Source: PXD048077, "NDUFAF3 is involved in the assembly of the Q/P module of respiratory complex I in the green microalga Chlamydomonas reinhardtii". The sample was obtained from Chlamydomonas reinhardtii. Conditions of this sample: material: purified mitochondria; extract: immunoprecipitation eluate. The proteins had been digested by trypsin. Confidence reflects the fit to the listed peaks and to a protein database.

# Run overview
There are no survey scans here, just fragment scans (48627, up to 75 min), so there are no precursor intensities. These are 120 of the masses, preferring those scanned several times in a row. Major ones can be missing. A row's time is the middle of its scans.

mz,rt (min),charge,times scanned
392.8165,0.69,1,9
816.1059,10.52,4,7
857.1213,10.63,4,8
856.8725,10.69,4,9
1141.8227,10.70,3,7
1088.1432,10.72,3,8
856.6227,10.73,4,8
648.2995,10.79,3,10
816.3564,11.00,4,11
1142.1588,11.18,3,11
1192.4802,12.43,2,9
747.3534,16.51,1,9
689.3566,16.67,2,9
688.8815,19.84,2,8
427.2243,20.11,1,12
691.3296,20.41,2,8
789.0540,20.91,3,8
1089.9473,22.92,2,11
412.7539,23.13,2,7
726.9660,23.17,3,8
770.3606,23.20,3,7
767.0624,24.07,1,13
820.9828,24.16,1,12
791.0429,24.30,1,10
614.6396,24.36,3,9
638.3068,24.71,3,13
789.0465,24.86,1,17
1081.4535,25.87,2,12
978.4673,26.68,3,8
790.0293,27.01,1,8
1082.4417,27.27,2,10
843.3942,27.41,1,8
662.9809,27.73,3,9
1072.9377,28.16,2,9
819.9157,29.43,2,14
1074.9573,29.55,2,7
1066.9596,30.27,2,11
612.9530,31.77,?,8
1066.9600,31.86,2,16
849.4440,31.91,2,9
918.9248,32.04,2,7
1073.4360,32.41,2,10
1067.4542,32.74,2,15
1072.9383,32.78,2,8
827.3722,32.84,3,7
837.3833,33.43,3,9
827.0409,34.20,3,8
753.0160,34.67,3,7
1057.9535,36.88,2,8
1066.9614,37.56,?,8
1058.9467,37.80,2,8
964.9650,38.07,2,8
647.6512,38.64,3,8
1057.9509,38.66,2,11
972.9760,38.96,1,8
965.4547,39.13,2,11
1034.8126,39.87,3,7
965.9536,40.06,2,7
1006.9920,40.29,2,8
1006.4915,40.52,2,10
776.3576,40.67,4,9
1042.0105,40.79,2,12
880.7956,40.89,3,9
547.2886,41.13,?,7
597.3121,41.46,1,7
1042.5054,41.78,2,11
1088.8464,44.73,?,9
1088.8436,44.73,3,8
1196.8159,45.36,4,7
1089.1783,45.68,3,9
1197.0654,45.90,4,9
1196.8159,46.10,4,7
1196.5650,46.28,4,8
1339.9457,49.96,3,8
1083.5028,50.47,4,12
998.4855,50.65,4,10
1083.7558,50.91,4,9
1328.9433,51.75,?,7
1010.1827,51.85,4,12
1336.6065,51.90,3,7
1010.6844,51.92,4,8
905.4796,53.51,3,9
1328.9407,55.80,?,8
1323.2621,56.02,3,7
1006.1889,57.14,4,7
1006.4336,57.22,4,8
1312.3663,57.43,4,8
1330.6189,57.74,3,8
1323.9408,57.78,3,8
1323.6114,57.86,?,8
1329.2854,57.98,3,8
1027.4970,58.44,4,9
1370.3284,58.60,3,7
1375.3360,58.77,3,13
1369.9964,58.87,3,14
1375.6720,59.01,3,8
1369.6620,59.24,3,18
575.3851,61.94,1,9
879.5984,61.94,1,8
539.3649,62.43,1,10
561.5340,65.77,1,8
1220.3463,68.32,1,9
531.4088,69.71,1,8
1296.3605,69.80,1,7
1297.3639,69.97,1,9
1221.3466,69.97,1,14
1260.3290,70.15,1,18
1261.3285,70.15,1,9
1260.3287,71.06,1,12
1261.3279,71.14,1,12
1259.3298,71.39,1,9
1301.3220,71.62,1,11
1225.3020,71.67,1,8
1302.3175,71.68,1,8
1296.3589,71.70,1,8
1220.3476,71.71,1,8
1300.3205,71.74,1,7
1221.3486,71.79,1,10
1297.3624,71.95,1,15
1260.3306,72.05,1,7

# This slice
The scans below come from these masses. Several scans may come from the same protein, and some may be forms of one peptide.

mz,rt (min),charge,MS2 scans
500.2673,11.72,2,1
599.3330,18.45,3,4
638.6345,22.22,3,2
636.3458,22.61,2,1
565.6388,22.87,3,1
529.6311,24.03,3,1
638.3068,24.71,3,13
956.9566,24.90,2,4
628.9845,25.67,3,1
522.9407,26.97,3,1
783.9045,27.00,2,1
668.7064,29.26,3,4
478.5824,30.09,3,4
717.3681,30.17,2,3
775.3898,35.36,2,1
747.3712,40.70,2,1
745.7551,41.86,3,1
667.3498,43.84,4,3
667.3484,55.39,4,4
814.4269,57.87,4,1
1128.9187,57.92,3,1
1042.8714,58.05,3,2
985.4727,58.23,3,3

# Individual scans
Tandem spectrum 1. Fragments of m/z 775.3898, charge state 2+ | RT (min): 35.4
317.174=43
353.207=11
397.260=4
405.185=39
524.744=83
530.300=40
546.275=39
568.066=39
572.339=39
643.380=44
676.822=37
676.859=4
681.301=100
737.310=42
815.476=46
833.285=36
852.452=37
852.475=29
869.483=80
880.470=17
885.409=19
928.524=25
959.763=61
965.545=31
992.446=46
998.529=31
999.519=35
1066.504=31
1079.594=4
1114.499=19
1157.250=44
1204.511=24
Top candidate: (pyro)-QVGHFEPELVAGRGA
Conf.: fairly confident
Source protein: ATP syntase-associated protein ASA1 (Asa1, Q85KI7)
Ion assignments:
mz,ion
530.300,y6
643.380,y7
869.483,y9
998.529,y10
405.185,b4
681.301,b6
852.452,y9-NH3

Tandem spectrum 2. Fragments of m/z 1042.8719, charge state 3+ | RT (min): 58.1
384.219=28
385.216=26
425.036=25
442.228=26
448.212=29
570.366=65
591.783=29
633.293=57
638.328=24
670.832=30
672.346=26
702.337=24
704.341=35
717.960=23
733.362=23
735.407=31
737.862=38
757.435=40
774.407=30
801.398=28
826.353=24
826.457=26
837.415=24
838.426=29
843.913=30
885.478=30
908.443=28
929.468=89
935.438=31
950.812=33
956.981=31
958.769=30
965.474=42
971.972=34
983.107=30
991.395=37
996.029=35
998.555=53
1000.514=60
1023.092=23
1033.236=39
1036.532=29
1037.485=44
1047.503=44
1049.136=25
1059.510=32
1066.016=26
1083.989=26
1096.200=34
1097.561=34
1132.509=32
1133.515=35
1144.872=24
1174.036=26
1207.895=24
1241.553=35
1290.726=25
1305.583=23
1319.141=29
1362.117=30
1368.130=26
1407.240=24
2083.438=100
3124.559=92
Top candidate: EAIKGDFPTSEVEAAGAALAAELEADPAAALK
Conf.: fairly confident
Source protein: ATP syntase-associated protein ASA1 (Asa1, Q85KI7)
Ion assignments:
mz,ion
570.366,y6
885.478,y9
998.555,y10
1407.240,y29 2+
702.337,b13 2+
737.862,b14 2+
837.415,b17 2+
929.468,b19 2+
1000.514,b21 2+
1319.141,b27-NH3 2+

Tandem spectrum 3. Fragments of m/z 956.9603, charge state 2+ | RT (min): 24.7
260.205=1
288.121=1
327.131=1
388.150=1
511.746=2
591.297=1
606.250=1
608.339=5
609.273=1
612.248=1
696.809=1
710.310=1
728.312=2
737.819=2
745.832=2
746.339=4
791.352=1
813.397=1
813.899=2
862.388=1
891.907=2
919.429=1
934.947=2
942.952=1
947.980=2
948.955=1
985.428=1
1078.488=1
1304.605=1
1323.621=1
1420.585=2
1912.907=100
Top candidate: SAEFRAEQEAADNAYLK
Conf.: fairly confident
Source protein: ATP syntase-associated protein ASA1 (Asa1, Q85KI7)
Ion assignments:
mz,ion
608.339,y5
813.397,y14 2+
288.121,b3
591.297,b5
919.429,b8
710.310,b13 2+
745.832,b14 2+
1304.605,y12-H2O
1912.907,parent
746.339,b14 2+ 13C
813.899,y14 2+ 13C

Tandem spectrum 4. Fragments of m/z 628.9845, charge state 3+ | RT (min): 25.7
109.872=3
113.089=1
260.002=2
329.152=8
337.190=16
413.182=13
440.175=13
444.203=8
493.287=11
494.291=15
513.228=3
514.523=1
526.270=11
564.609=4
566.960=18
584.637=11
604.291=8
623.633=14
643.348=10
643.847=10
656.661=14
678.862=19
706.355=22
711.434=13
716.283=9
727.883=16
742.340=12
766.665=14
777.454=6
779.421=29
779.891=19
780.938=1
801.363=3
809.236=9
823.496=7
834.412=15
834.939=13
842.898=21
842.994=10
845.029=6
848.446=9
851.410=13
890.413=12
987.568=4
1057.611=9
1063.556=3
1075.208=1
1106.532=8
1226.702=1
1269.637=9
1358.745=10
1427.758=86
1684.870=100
Top candidate: AEQEAADNAYLKYAVTK
Conf.: fairly confident
Source protein: ATP syntase-associated protein ASA1 (Asa1, Q85KI7)
Ion assignments:
mz,ion
493.287,y8 2+
643.348,y11 2+
678.862,y12 2+
1427.758,y13
1684.870,y15
329.152,b3
834.412,y15-NH3 2+
440.175,b4-H2O
643.847,y11 2+ 13C

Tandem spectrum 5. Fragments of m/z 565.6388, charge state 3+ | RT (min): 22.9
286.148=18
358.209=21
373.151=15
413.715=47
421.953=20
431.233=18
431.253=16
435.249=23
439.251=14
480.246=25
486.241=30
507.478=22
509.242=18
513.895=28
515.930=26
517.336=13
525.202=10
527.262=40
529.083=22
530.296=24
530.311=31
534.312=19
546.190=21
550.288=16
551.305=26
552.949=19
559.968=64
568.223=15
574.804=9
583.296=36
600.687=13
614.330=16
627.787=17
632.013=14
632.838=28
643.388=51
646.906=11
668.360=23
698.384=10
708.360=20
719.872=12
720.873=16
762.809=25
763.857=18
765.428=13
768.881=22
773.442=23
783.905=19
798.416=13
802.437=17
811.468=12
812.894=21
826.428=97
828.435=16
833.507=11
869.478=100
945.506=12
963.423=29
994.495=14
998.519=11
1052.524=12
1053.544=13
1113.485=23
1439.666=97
Against scan 1, this peptide measures about 145.13 Da heavier. Shared peaks include that scan's y6, y7, y9 and y10. Moved by the same mass: scan 1's b6 to 826.428 (b7 here).
Top candidate: KQVGHFEPELVAGRGA
Conf.: confident
Source protein: ATP syntase-associated protein ASA1 (Asa1, Q85KI7)
Ion assignments:
mz,ion
431.233,y5
530.311,y6
643.388,y7
869.478,y9
435.249,y9 2+
998.519,y10
719.872,y14 2+
783.905,y15 2+
826.428,b7
413.715,b7 2+
1052.524,b9
583.296,b10 2+
632.838,b11 2+
668.360,b12 2+
286.148,y3-NH3
559.968,parent-NH3 3+

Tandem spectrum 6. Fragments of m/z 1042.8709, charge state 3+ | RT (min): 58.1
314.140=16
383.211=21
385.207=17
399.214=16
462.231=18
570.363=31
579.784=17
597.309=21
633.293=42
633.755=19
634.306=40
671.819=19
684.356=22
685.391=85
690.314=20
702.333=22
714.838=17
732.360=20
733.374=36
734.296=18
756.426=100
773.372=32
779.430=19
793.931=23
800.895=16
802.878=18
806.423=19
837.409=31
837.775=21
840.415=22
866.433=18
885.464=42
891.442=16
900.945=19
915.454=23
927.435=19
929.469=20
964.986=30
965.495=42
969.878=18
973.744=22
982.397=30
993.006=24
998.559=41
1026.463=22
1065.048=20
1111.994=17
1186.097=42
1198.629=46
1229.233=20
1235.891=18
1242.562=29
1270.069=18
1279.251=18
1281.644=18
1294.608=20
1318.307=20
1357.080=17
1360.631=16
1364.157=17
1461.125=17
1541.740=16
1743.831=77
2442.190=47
The same precursor as scan 2 and at about the same time. Recurring here: that scan's b13 2+, b17 2+, b19 2+, y6, y9 and y10.
Top candidate: EAIKGDFPTSEVEAAGAALAAELEADPAAALK
Conf.: fairly confident
Source protein: ATP syntase-associated protein ASA1 (Asa1, Q85KI7)
Ion assignments:
mz,ion
570.363,y6
685.391,y7
756.426,y8
885.464,y9
998.559,y10
1198.629,y12
702.333,b13 2+
773.372,b15 2+
837.409,b17 2+
929.469,b19 2+
964.986,b20 2+
1186.097,b24 2+
2442.190,b25
840.415,b8-H2O
385.207,internal-LAAE
965.495,b20 2+ 13C

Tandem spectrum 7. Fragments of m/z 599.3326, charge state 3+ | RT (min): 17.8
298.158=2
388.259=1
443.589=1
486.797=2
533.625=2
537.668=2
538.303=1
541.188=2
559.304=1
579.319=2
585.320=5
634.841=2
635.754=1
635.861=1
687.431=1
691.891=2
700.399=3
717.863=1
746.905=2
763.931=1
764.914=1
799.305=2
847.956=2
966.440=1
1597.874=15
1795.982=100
Top candidate: TPAQQIADRQKELAAR
Conf.: fairly confident
Source protein: ATP syntase-associated protein ASA1 (Asa1, Q85KI7)
Ion assignments:
mz,ion
579.319,y10 2+
635.861,y11 2+
763.931,y13 2+
1597.874,y14
847.956,y15 2+

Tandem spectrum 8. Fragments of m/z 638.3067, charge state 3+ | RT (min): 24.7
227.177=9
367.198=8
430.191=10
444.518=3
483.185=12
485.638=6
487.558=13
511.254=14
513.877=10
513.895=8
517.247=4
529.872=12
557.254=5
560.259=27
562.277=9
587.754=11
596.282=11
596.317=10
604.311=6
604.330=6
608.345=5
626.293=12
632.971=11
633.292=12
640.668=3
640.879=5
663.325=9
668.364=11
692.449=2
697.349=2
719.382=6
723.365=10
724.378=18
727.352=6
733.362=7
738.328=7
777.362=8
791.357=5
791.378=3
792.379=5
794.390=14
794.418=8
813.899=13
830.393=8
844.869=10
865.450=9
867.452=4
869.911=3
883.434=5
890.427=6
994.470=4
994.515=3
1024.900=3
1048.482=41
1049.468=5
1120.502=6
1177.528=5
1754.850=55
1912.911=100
Top candidate: SAEFRAEQEAADNAYLK
Conf.: confident
Source protein: ATP syntase-associated protein ASA1 (Asa1, Q85KI7)
Ion assignments:
mz,ion
608.345,y5
723.365,y6
794.418,y7
865.450,y8
994.470,y9
626.293,y11 2+
1754.850,y15
791.378,b7
1048.482,b9
560.259,b10 2+
1912.911,parent

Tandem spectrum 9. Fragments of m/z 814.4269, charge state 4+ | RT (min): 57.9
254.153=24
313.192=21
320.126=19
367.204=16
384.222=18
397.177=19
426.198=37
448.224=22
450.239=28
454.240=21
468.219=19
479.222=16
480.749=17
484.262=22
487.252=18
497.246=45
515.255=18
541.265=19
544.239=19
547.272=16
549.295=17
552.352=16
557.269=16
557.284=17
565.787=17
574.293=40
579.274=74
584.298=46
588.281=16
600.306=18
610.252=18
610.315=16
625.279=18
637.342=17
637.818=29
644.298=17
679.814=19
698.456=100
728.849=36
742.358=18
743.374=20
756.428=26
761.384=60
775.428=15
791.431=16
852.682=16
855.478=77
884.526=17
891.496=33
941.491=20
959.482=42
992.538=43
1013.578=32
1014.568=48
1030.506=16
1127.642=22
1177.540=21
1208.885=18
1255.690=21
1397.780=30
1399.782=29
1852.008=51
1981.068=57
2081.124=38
Top candidate: EAIKGDFPTSEVEAAGAALAAELEADPAAALKK
Conf.: fairly confident
Source protein: ATP syntase-associated protein ASA1 (Asa1, Q85KI7)
Ion assignments:
mz,ion
698.456,y7
884.526,y9
1013.578,y10
1255.690,y12
1397.780,y14
855.478,y18 2+
1852.008,y20
1981.068,y21
761.384,b7
959.482,b9
588.281,b11 2+
637.818,b12 2+
743.374,b7-H2O
941.491,b9-H2O
515.255,b10-NH3 2+
579.274,b11-H2O 2+
728.849,b14-H2O 2+
320.126,internal-GDF
552.352,internal-PAAALK

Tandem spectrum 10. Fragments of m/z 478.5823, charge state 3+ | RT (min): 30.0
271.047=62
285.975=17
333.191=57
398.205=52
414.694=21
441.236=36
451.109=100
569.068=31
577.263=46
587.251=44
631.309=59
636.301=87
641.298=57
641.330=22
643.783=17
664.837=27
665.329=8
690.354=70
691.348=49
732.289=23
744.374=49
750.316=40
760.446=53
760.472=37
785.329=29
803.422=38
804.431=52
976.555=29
Top candidate: NKESTALLDEWK
Conf.: fairly confident
Source protein: ATP syntase-associated protein ASA1 (Asa1, Q85KI7)
Ion assignments:
mz,ion
333.191,y2
577.263,y4
690.354,y5
803.422,y6
631.309,b6
744.374,b7

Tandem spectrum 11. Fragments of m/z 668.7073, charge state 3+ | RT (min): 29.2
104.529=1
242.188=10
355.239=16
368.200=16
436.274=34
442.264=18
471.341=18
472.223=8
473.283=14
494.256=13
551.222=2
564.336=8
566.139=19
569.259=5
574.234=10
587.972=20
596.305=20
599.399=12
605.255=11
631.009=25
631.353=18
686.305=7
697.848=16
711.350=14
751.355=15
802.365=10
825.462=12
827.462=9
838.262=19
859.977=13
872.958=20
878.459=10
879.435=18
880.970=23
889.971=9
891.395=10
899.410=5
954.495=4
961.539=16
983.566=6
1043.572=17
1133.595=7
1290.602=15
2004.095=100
Top candidate: LLQSYKDLGDSKGEPLLK
Conf.: fairly confident
Source protein: ATP syntase-associated protein ASA1 (Asa1, Q85KI7)
Ion assignments:
mz,ion
436.274,y8 2+
1043.572,y10
631.009,y17 3+
355.239,b3
442.264,b4
961.539,b8
1133.595,b10
872.958,b16 2+
242.188,y2-H2O
880.970,y16-NH3 2+

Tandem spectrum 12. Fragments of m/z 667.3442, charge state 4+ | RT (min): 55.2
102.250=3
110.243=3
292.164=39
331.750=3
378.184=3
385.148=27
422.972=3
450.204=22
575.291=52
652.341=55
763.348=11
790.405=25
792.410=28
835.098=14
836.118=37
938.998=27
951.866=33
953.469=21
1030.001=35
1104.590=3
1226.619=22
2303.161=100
Top candidate: YKAEEDALRAELKPVYGDSVDVAK
Conf.: tentative
Source protein: ATP syntase-associated protein ASA1 (Asa1, Q85KI7), if the peptide is right
Ion assignments:
mz,ion
790.405,y8
953.469,y9
575.291,y11 2+
792.410,y22 3+
835.098,y23 3+
292.164,b2
938.998,b16 2+

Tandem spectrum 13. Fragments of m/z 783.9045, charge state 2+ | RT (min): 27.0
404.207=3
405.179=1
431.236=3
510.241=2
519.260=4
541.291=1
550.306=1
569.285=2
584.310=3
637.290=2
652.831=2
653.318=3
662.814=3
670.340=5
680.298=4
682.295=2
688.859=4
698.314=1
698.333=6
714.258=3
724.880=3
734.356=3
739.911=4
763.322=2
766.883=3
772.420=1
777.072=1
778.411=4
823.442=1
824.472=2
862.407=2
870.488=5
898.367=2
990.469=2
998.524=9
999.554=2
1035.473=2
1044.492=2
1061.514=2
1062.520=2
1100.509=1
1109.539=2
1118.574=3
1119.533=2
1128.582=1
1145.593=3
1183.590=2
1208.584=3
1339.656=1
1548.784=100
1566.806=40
Relative to scan 5, this peptide measures about 128.10 Da lighter. Recurring here: scan 5's y5 and y10. Moved by the same mass: scan 5's b7 to 698.333 (b6 here).
Top candidate: QVGHFEPELVAGRGA
Conf.: confident
Source protein: ATP syntase-associated protein ASA1 (Asa1, Q85KI7)
Ion assignments:
mz,ion
431.236,y5
772.420,y8
998.524,y10
1145.593,y11
1339.656,y13
670.340,y13 2+
569.285,b5
698.333,b6
519.260,b9 2+
1128.582,y11-NH3
404.207,b4-H2O
510.241,b9-H2O 2+
1118.574,b10-H2O
1119.533,b10-NH3
541.291,a5
1566.806,parent

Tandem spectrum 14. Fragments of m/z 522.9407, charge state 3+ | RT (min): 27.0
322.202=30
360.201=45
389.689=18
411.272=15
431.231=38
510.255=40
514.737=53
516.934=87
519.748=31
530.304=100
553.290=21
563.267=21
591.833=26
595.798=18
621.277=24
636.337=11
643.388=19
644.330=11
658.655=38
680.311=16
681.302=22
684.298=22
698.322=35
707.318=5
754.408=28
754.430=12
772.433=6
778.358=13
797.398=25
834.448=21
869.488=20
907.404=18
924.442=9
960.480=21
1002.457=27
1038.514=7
The same neutral mass as scan 13, in a different charge state and at about the same time. Shared peaks include that scan's b6, y5 and y8.
Top candidate: QVGHFEPELVAGRGA
Conf.: fairly confident
Source protein: ATP syntase-associated protein ASA1 (Asa1, Q85KI7)
Ion assignments:
mz,ion
360.201,y4
431.231,y5
530.304,y6
643.388,y7
322.202,y7 2+
772.433,y8
869.488,y9
698.322,b6
754.430,y8-H2O
680.311,b6-H2O
681.302,b6-NH3
778.358,b7-NH3
907.404,b8-NH3
510.255,b9-H2O 2+
595.798,b11-NH3 2+
516.934,parent-H2O 3+

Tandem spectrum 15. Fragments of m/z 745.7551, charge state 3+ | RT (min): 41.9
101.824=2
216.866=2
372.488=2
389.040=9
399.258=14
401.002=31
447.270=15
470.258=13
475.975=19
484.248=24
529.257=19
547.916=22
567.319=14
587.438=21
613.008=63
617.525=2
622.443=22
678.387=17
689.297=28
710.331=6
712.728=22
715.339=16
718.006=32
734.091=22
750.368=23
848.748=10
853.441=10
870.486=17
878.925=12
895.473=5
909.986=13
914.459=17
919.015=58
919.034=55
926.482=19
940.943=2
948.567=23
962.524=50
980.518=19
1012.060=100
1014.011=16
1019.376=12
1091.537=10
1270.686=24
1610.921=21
Top candidate: VLVSPEVAAVPLKDVDGQLASK
Conf.: fairly confident
Source protein: ATP syntase-associated protein ASA1 (Asa1, Q85KI7)
Ion assignments:
mz,ion
1270.686,y12
1610.921,y16
870.486,y17 2+
919.015,y18 2+
962.524,y19 2+
1012.060,y20 2+
399.258,b4
914.459,y9-H2O
909.986,y18-H2O 2+
567.319,internal-PEVAAV

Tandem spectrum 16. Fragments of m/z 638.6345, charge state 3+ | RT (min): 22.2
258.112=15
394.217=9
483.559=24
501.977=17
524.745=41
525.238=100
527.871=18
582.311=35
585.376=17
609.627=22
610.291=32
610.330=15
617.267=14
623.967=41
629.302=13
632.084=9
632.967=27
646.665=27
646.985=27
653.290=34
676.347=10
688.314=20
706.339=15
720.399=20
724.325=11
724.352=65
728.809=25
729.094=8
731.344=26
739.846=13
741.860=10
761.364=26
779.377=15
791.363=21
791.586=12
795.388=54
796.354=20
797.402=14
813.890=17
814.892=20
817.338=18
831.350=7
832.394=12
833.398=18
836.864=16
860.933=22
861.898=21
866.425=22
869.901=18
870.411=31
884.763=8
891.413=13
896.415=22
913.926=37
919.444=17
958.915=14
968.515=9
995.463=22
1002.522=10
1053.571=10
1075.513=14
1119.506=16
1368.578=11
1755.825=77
Compared with scan 8, the neutral mass is about 0.98 Da heavier. Recurring here: scan 8's b7. Moved by the same mass: that scan's y6 to 724.352, y7 to 795.388, y8 to 866.425, y9 to 995.463, y15 to 1755.825.
Top candidate: SAEFRAEQEAADN(deam)AYLK
Conf.: fairly confident
Source protein: ATP syntase-associated protein ASA1 (Asa1, Q85KI7)
Ion assignments:
mz,ion
724.352,y6
795.388,y7
866.425,y8
995.463,y9
813.890,y14 2+
1755.825,y15
913.926,y16 2+
609.627,y16 3+
791.363,b7
919.444,b8
524.745,b9 2+
1119.506,b10
653.290,b12 2+
706.339,y6-H2O
731.344,y13-H2O 2+
869.901,y15-NH3 2+
632.967,parent-NH3 3+

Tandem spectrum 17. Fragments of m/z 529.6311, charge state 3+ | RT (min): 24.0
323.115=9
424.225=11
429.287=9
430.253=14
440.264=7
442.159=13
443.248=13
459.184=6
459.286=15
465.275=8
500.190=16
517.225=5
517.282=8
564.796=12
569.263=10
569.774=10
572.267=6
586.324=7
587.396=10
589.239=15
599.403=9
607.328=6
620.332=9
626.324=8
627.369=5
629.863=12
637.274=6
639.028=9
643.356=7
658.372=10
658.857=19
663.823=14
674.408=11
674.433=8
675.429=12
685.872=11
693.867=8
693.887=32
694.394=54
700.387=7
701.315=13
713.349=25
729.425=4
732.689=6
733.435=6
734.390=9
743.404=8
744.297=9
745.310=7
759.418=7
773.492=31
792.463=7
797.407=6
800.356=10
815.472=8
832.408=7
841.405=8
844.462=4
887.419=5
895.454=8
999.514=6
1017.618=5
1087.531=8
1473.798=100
Top candidate: LSAGDQELVSKAVAAK
Conf.: confident
Source protein: ATP syntase-associated protein ASA1 (Asa1, Q85KI7)
Ion assignments:
mz,ion
459.286,y5
587.396,y6
674.408,y7
773.492,y8
629.863,y12 2+
658.372,y13 2+
693.887,y14 2+
1473.798,y15
572.267,b6
701.315,b7
564.796,b11 2+
895.454,b9-H2O

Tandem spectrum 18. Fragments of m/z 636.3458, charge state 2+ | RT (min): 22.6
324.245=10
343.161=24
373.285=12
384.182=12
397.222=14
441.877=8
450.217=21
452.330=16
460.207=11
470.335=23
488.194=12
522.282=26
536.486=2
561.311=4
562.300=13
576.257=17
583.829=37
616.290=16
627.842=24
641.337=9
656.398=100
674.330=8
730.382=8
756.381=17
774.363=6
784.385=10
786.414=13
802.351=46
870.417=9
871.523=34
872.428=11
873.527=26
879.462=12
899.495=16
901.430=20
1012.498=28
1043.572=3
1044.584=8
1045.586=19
Top candidate: DLGDSKGEPLLK
Conf.: confident
Source protein: ATP syntase-associated protein ASA1 (Asa1, Q85KI7)
Ion assignments:
mz,ion
373.285,y3
470.335,y4
656.398,y6
871.523,y8
1043.572,y10
522.282,y10 2+
488.194,b5
616.290,b6
802.351,b8
450.217,b9 2+
1012.498,b10
460.207,a5
774.363,a8
627.842,parent-NH3 2+

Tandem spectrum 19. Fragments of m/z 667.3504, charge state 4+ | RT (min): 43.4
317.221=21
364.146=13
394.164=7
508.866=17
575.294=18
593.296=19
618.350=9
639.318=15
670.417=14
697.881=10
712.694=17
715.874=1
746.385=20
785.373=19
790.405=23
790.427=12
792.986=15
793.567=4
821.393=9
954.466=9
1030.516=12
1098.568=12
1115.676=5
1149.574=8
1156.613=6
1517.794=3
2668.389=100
Top candidate: YKAEEDALRAELKPVYGDSVDVAK
Conf.: tentative
Source protein: ATP syntase-associated protein ASA1 (Asa1, Q85KI7), if the peptide is right
Ion assignments:
mz,ion
317.221,y3
618.350,y6
790.405,y8
1149.574,y11
575.294,y11 2+
1517.794,b13
712.694,b19 3+

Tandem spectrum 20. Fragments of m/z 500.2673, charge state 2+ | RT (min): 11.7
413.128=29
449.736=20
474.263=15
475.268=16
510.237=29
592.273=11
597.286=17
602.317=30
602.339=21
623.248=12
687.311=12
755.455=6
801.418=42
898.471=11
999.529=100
Top candidate: TPAQQIADR
Conf.: confident
Source protein: ATP syntase-associated protein ASA1 (Asa1, Q85KI7)
Ion assignments:
mz,ion
474.263,y4
602.317,y5
801.418,y7
898.471,y8
449.736,y8 2+

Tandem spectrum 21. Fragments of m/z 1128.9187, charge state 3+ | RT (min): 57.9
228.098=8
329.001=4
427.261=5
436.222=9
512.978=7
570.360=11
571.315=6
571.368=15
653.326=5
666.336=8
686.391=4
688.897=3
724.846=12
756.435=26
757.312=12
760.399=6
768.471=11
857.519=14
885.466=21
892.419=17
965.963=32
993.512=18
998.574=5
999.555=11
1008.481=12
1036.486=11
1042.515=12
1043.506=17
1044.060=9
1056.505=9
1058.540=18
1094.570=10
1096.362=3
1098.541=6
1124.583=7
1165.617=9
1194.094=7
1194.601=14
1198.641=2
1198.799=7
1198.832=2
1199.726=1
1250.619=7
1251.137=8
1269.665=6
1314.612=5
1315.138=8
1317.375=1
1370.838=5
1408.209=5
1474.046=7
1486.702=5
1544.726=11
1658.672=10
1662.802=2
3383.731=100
Top candidate: EKEAIKGDFPTSEVEAAGAALAAELEADPAAALK isolated at M+1
Conf.: tentative
Source protein: ATP syntase-associated protein ASA1 (Asa1, Q85KI7), if the peptide is right
Ion assignments:
mz,ion
570.360,y6
885.466,y9
1198.641,y12
1269.665,y13
571.315,b5
756.435,b7
436.222,b8 2+
965.963,b19 2+
1098.541,b10-NH3
3383.731,parent
571.368,y6 13C

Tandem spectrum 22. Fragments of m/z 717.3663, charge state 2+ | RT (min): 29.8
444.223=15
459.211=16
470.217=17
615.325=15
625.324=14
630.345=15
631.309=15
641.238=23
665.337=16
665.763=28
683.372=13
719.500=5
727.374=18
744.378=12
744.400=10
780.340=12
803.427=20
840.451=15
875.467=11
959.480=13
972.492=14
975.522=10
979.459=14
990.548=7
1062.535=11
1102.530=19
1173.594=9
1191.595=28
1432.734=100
Same neutral mass as scan 10, at another charge and at about the same time. Shared peaks include that scan's b6, b7 and y6.
Top candidate: NKESTALLDEWK
Conf.: confident
Source protein: ATP syntase-associated protein ASA1 (Asa1, Q85KI7)
Ion assignments:
mz,ion
803.427,y6
975.522,y8
1062.535,y9
1191.595,y10
459.211,b4
631.309,b6
744.378,b7
972.492,b9
444.223,y3-H2O
1173.594,y10-H2O
727.374,b7-NH3
840.451,b8-NH3

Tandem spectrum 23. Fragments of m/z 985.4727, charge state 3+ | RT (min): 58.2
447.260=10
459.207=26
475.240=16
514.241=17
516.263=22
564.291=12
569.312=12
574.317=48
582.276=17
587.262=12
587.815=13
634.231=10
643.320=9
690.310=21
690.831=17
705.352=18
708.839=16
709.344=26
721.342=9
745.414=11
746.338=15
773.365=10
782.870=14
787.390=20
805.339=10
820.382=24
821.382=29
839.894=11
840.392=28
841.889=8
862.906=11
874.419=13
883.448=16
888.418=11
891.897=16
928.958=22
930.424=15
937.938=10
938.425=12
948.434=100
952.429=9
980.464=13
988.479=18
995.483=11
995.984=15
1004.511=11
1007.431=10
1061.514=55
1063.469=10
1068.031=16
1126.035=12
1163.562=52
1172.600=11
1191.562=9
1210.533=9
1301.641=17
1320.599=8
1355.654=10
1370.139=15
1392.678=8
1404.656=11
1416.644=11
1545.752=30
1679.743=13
Top candidate: KIDWETTNALEDFDITLEDMGAEVAK
Conf.: fairly confident
Source protein: ATP syntase-associated protein ASA1 (Asa1, Q85KI7)
Ion assignments:
mz,ion
574.317,y6
705.352,y7
820.382,y8
1163.562,y11
582.276,y11 2+
891.897,y16 2+
948.434,y17 2+
874.419,b7
988.479,b8
1172.600,b10
1301.641,b11
1416.644,b12
708.839,b12 2+
839.894,b14 2+
1068.031,b18 2+
1404.656,b25 2+
1545.752,b13-H2O
773.365,b13-H2O 2+
937.938,b16-H2O 2+
938.425,b16-NH3 2+
1210.533,b21-H2O 2+
459.207,internal-TLED
709.344,b12 2+ 13C

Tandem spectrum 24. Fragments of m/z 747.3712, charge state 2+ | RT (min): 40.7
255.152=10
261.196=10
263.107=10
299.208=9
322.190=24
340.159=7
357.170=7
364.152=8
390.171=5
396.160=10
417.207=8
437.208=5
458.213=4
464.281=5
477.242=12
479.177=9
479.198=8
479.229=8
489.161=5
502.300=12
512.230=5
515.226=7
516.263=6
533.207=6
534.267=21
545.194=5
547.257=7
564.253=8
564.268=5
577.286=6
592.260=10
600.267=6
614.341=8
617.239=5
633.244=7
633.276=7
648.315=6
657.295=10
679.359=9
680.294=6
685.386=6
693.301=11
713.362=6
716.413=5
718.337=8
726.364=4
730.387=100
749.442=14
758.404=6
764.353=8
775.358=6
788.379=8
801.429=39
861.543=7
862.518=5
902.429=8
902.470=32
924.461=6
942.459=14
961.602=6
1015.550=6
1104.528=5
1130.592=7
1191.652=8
Top candidate: SFEDLTAPVPN(deam)FR
Conf.: confident
Source protein: ATP syntase-associated protein ASA1 (Asa1, Q85KI7)
Ion assignments:
mz,ion
322.190,y2
437.208,y3
534.267,y4
730.387,y6
801.429,y7
902.470,y8
1015.550,y9
1130.592,y10
364.152,b3
479.177,b4
592.260,b5
693.301,b6
764.353,b7
713.362,y6-NH3
942.459,b9-H2O
564.268,a5

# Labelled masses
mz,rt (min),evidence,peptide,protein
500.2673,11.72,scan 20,TPAQQIADR,Asa1
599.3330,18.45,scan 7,TPAQQIADRQKELAAR,Asa1
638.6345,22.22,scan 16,SAEFRAEQEAADN(deam)AYLK,Asa1
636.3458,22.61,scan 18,DLGDSKGEPLLK,Asa1
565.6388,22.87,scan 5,KQVGHFEPELVAGRGA,Asa1
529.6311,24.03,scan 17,LSAGDQELVSKAVAAK,Asa1
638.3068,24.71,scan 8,SAEFRAEQEAADNAYLK,Asa1
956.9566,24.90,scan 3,SAEFRAEQEAADNAYLK,Asa1
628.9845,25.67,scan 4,AEQEAADNAYLKYAVTK,Asa1
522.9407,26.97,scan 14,QVGHFEPELVAGRGA,Asa1
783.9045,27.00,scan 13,QVGHFEPELVAGRGA,Asa1
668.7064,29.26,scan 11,LLQSYKDLGDSKGEPLLK,Asa1
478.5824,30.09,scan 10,NKESTALLDEWK,Asa1
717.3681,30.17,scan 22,NKESTALLDEWK,Asa1
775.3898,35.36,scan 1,(pyro)-QVGHFEPELVAGRGA,Asa1
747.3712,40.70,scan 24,SFEDLTAPVPN(deam)FR,Asa1
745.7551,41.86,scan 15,VLVSPEVAAVPLKDVDGQLASK,Asa1
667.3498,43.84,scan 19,YKAEEDALRAELKPVYGDSVDVAK (uncertain),"Asa1, if the peptide is right"
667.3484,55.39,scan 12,YKAEEDALRAELKPVYGDSVDVAK (uncertain),"Asa1, if the peptide is right"
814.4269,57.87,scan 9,EAIKGDFPTSEVEAAGAALAAELEADPAAALKK,Asa1
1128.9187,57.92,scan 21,EKEAIKGDFPTSEVEAAGAALAAELEADPAAALK isolated at M+1 (uncertain),"Asa1, if the peptide is right"
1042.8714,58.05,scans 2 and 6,EAIKGDFPTSEVEAAGAALAAELEADPAAALK,Asa1
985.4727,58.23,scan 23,KIDWETTNALEDFDITLEDMGAEVAK,Asa1

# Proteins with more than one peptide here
- Scans 1, 2, 3, 4, 5, 6, 7, 8, 9, 10, 11, 13, 14, 15, 16, 17, 18, 20, 22, 23 and 24: 15 peptides of ATP syntase-associated protein ASA1 (Asa1, Q85KI7). These scans cover residues 41-52, 64-81, 87-99, 186-201, 222-243, 285-317, 390-427, 511-536 and 561-576 of its 576 residues. Scans 12, 19 and 21 may belong here too.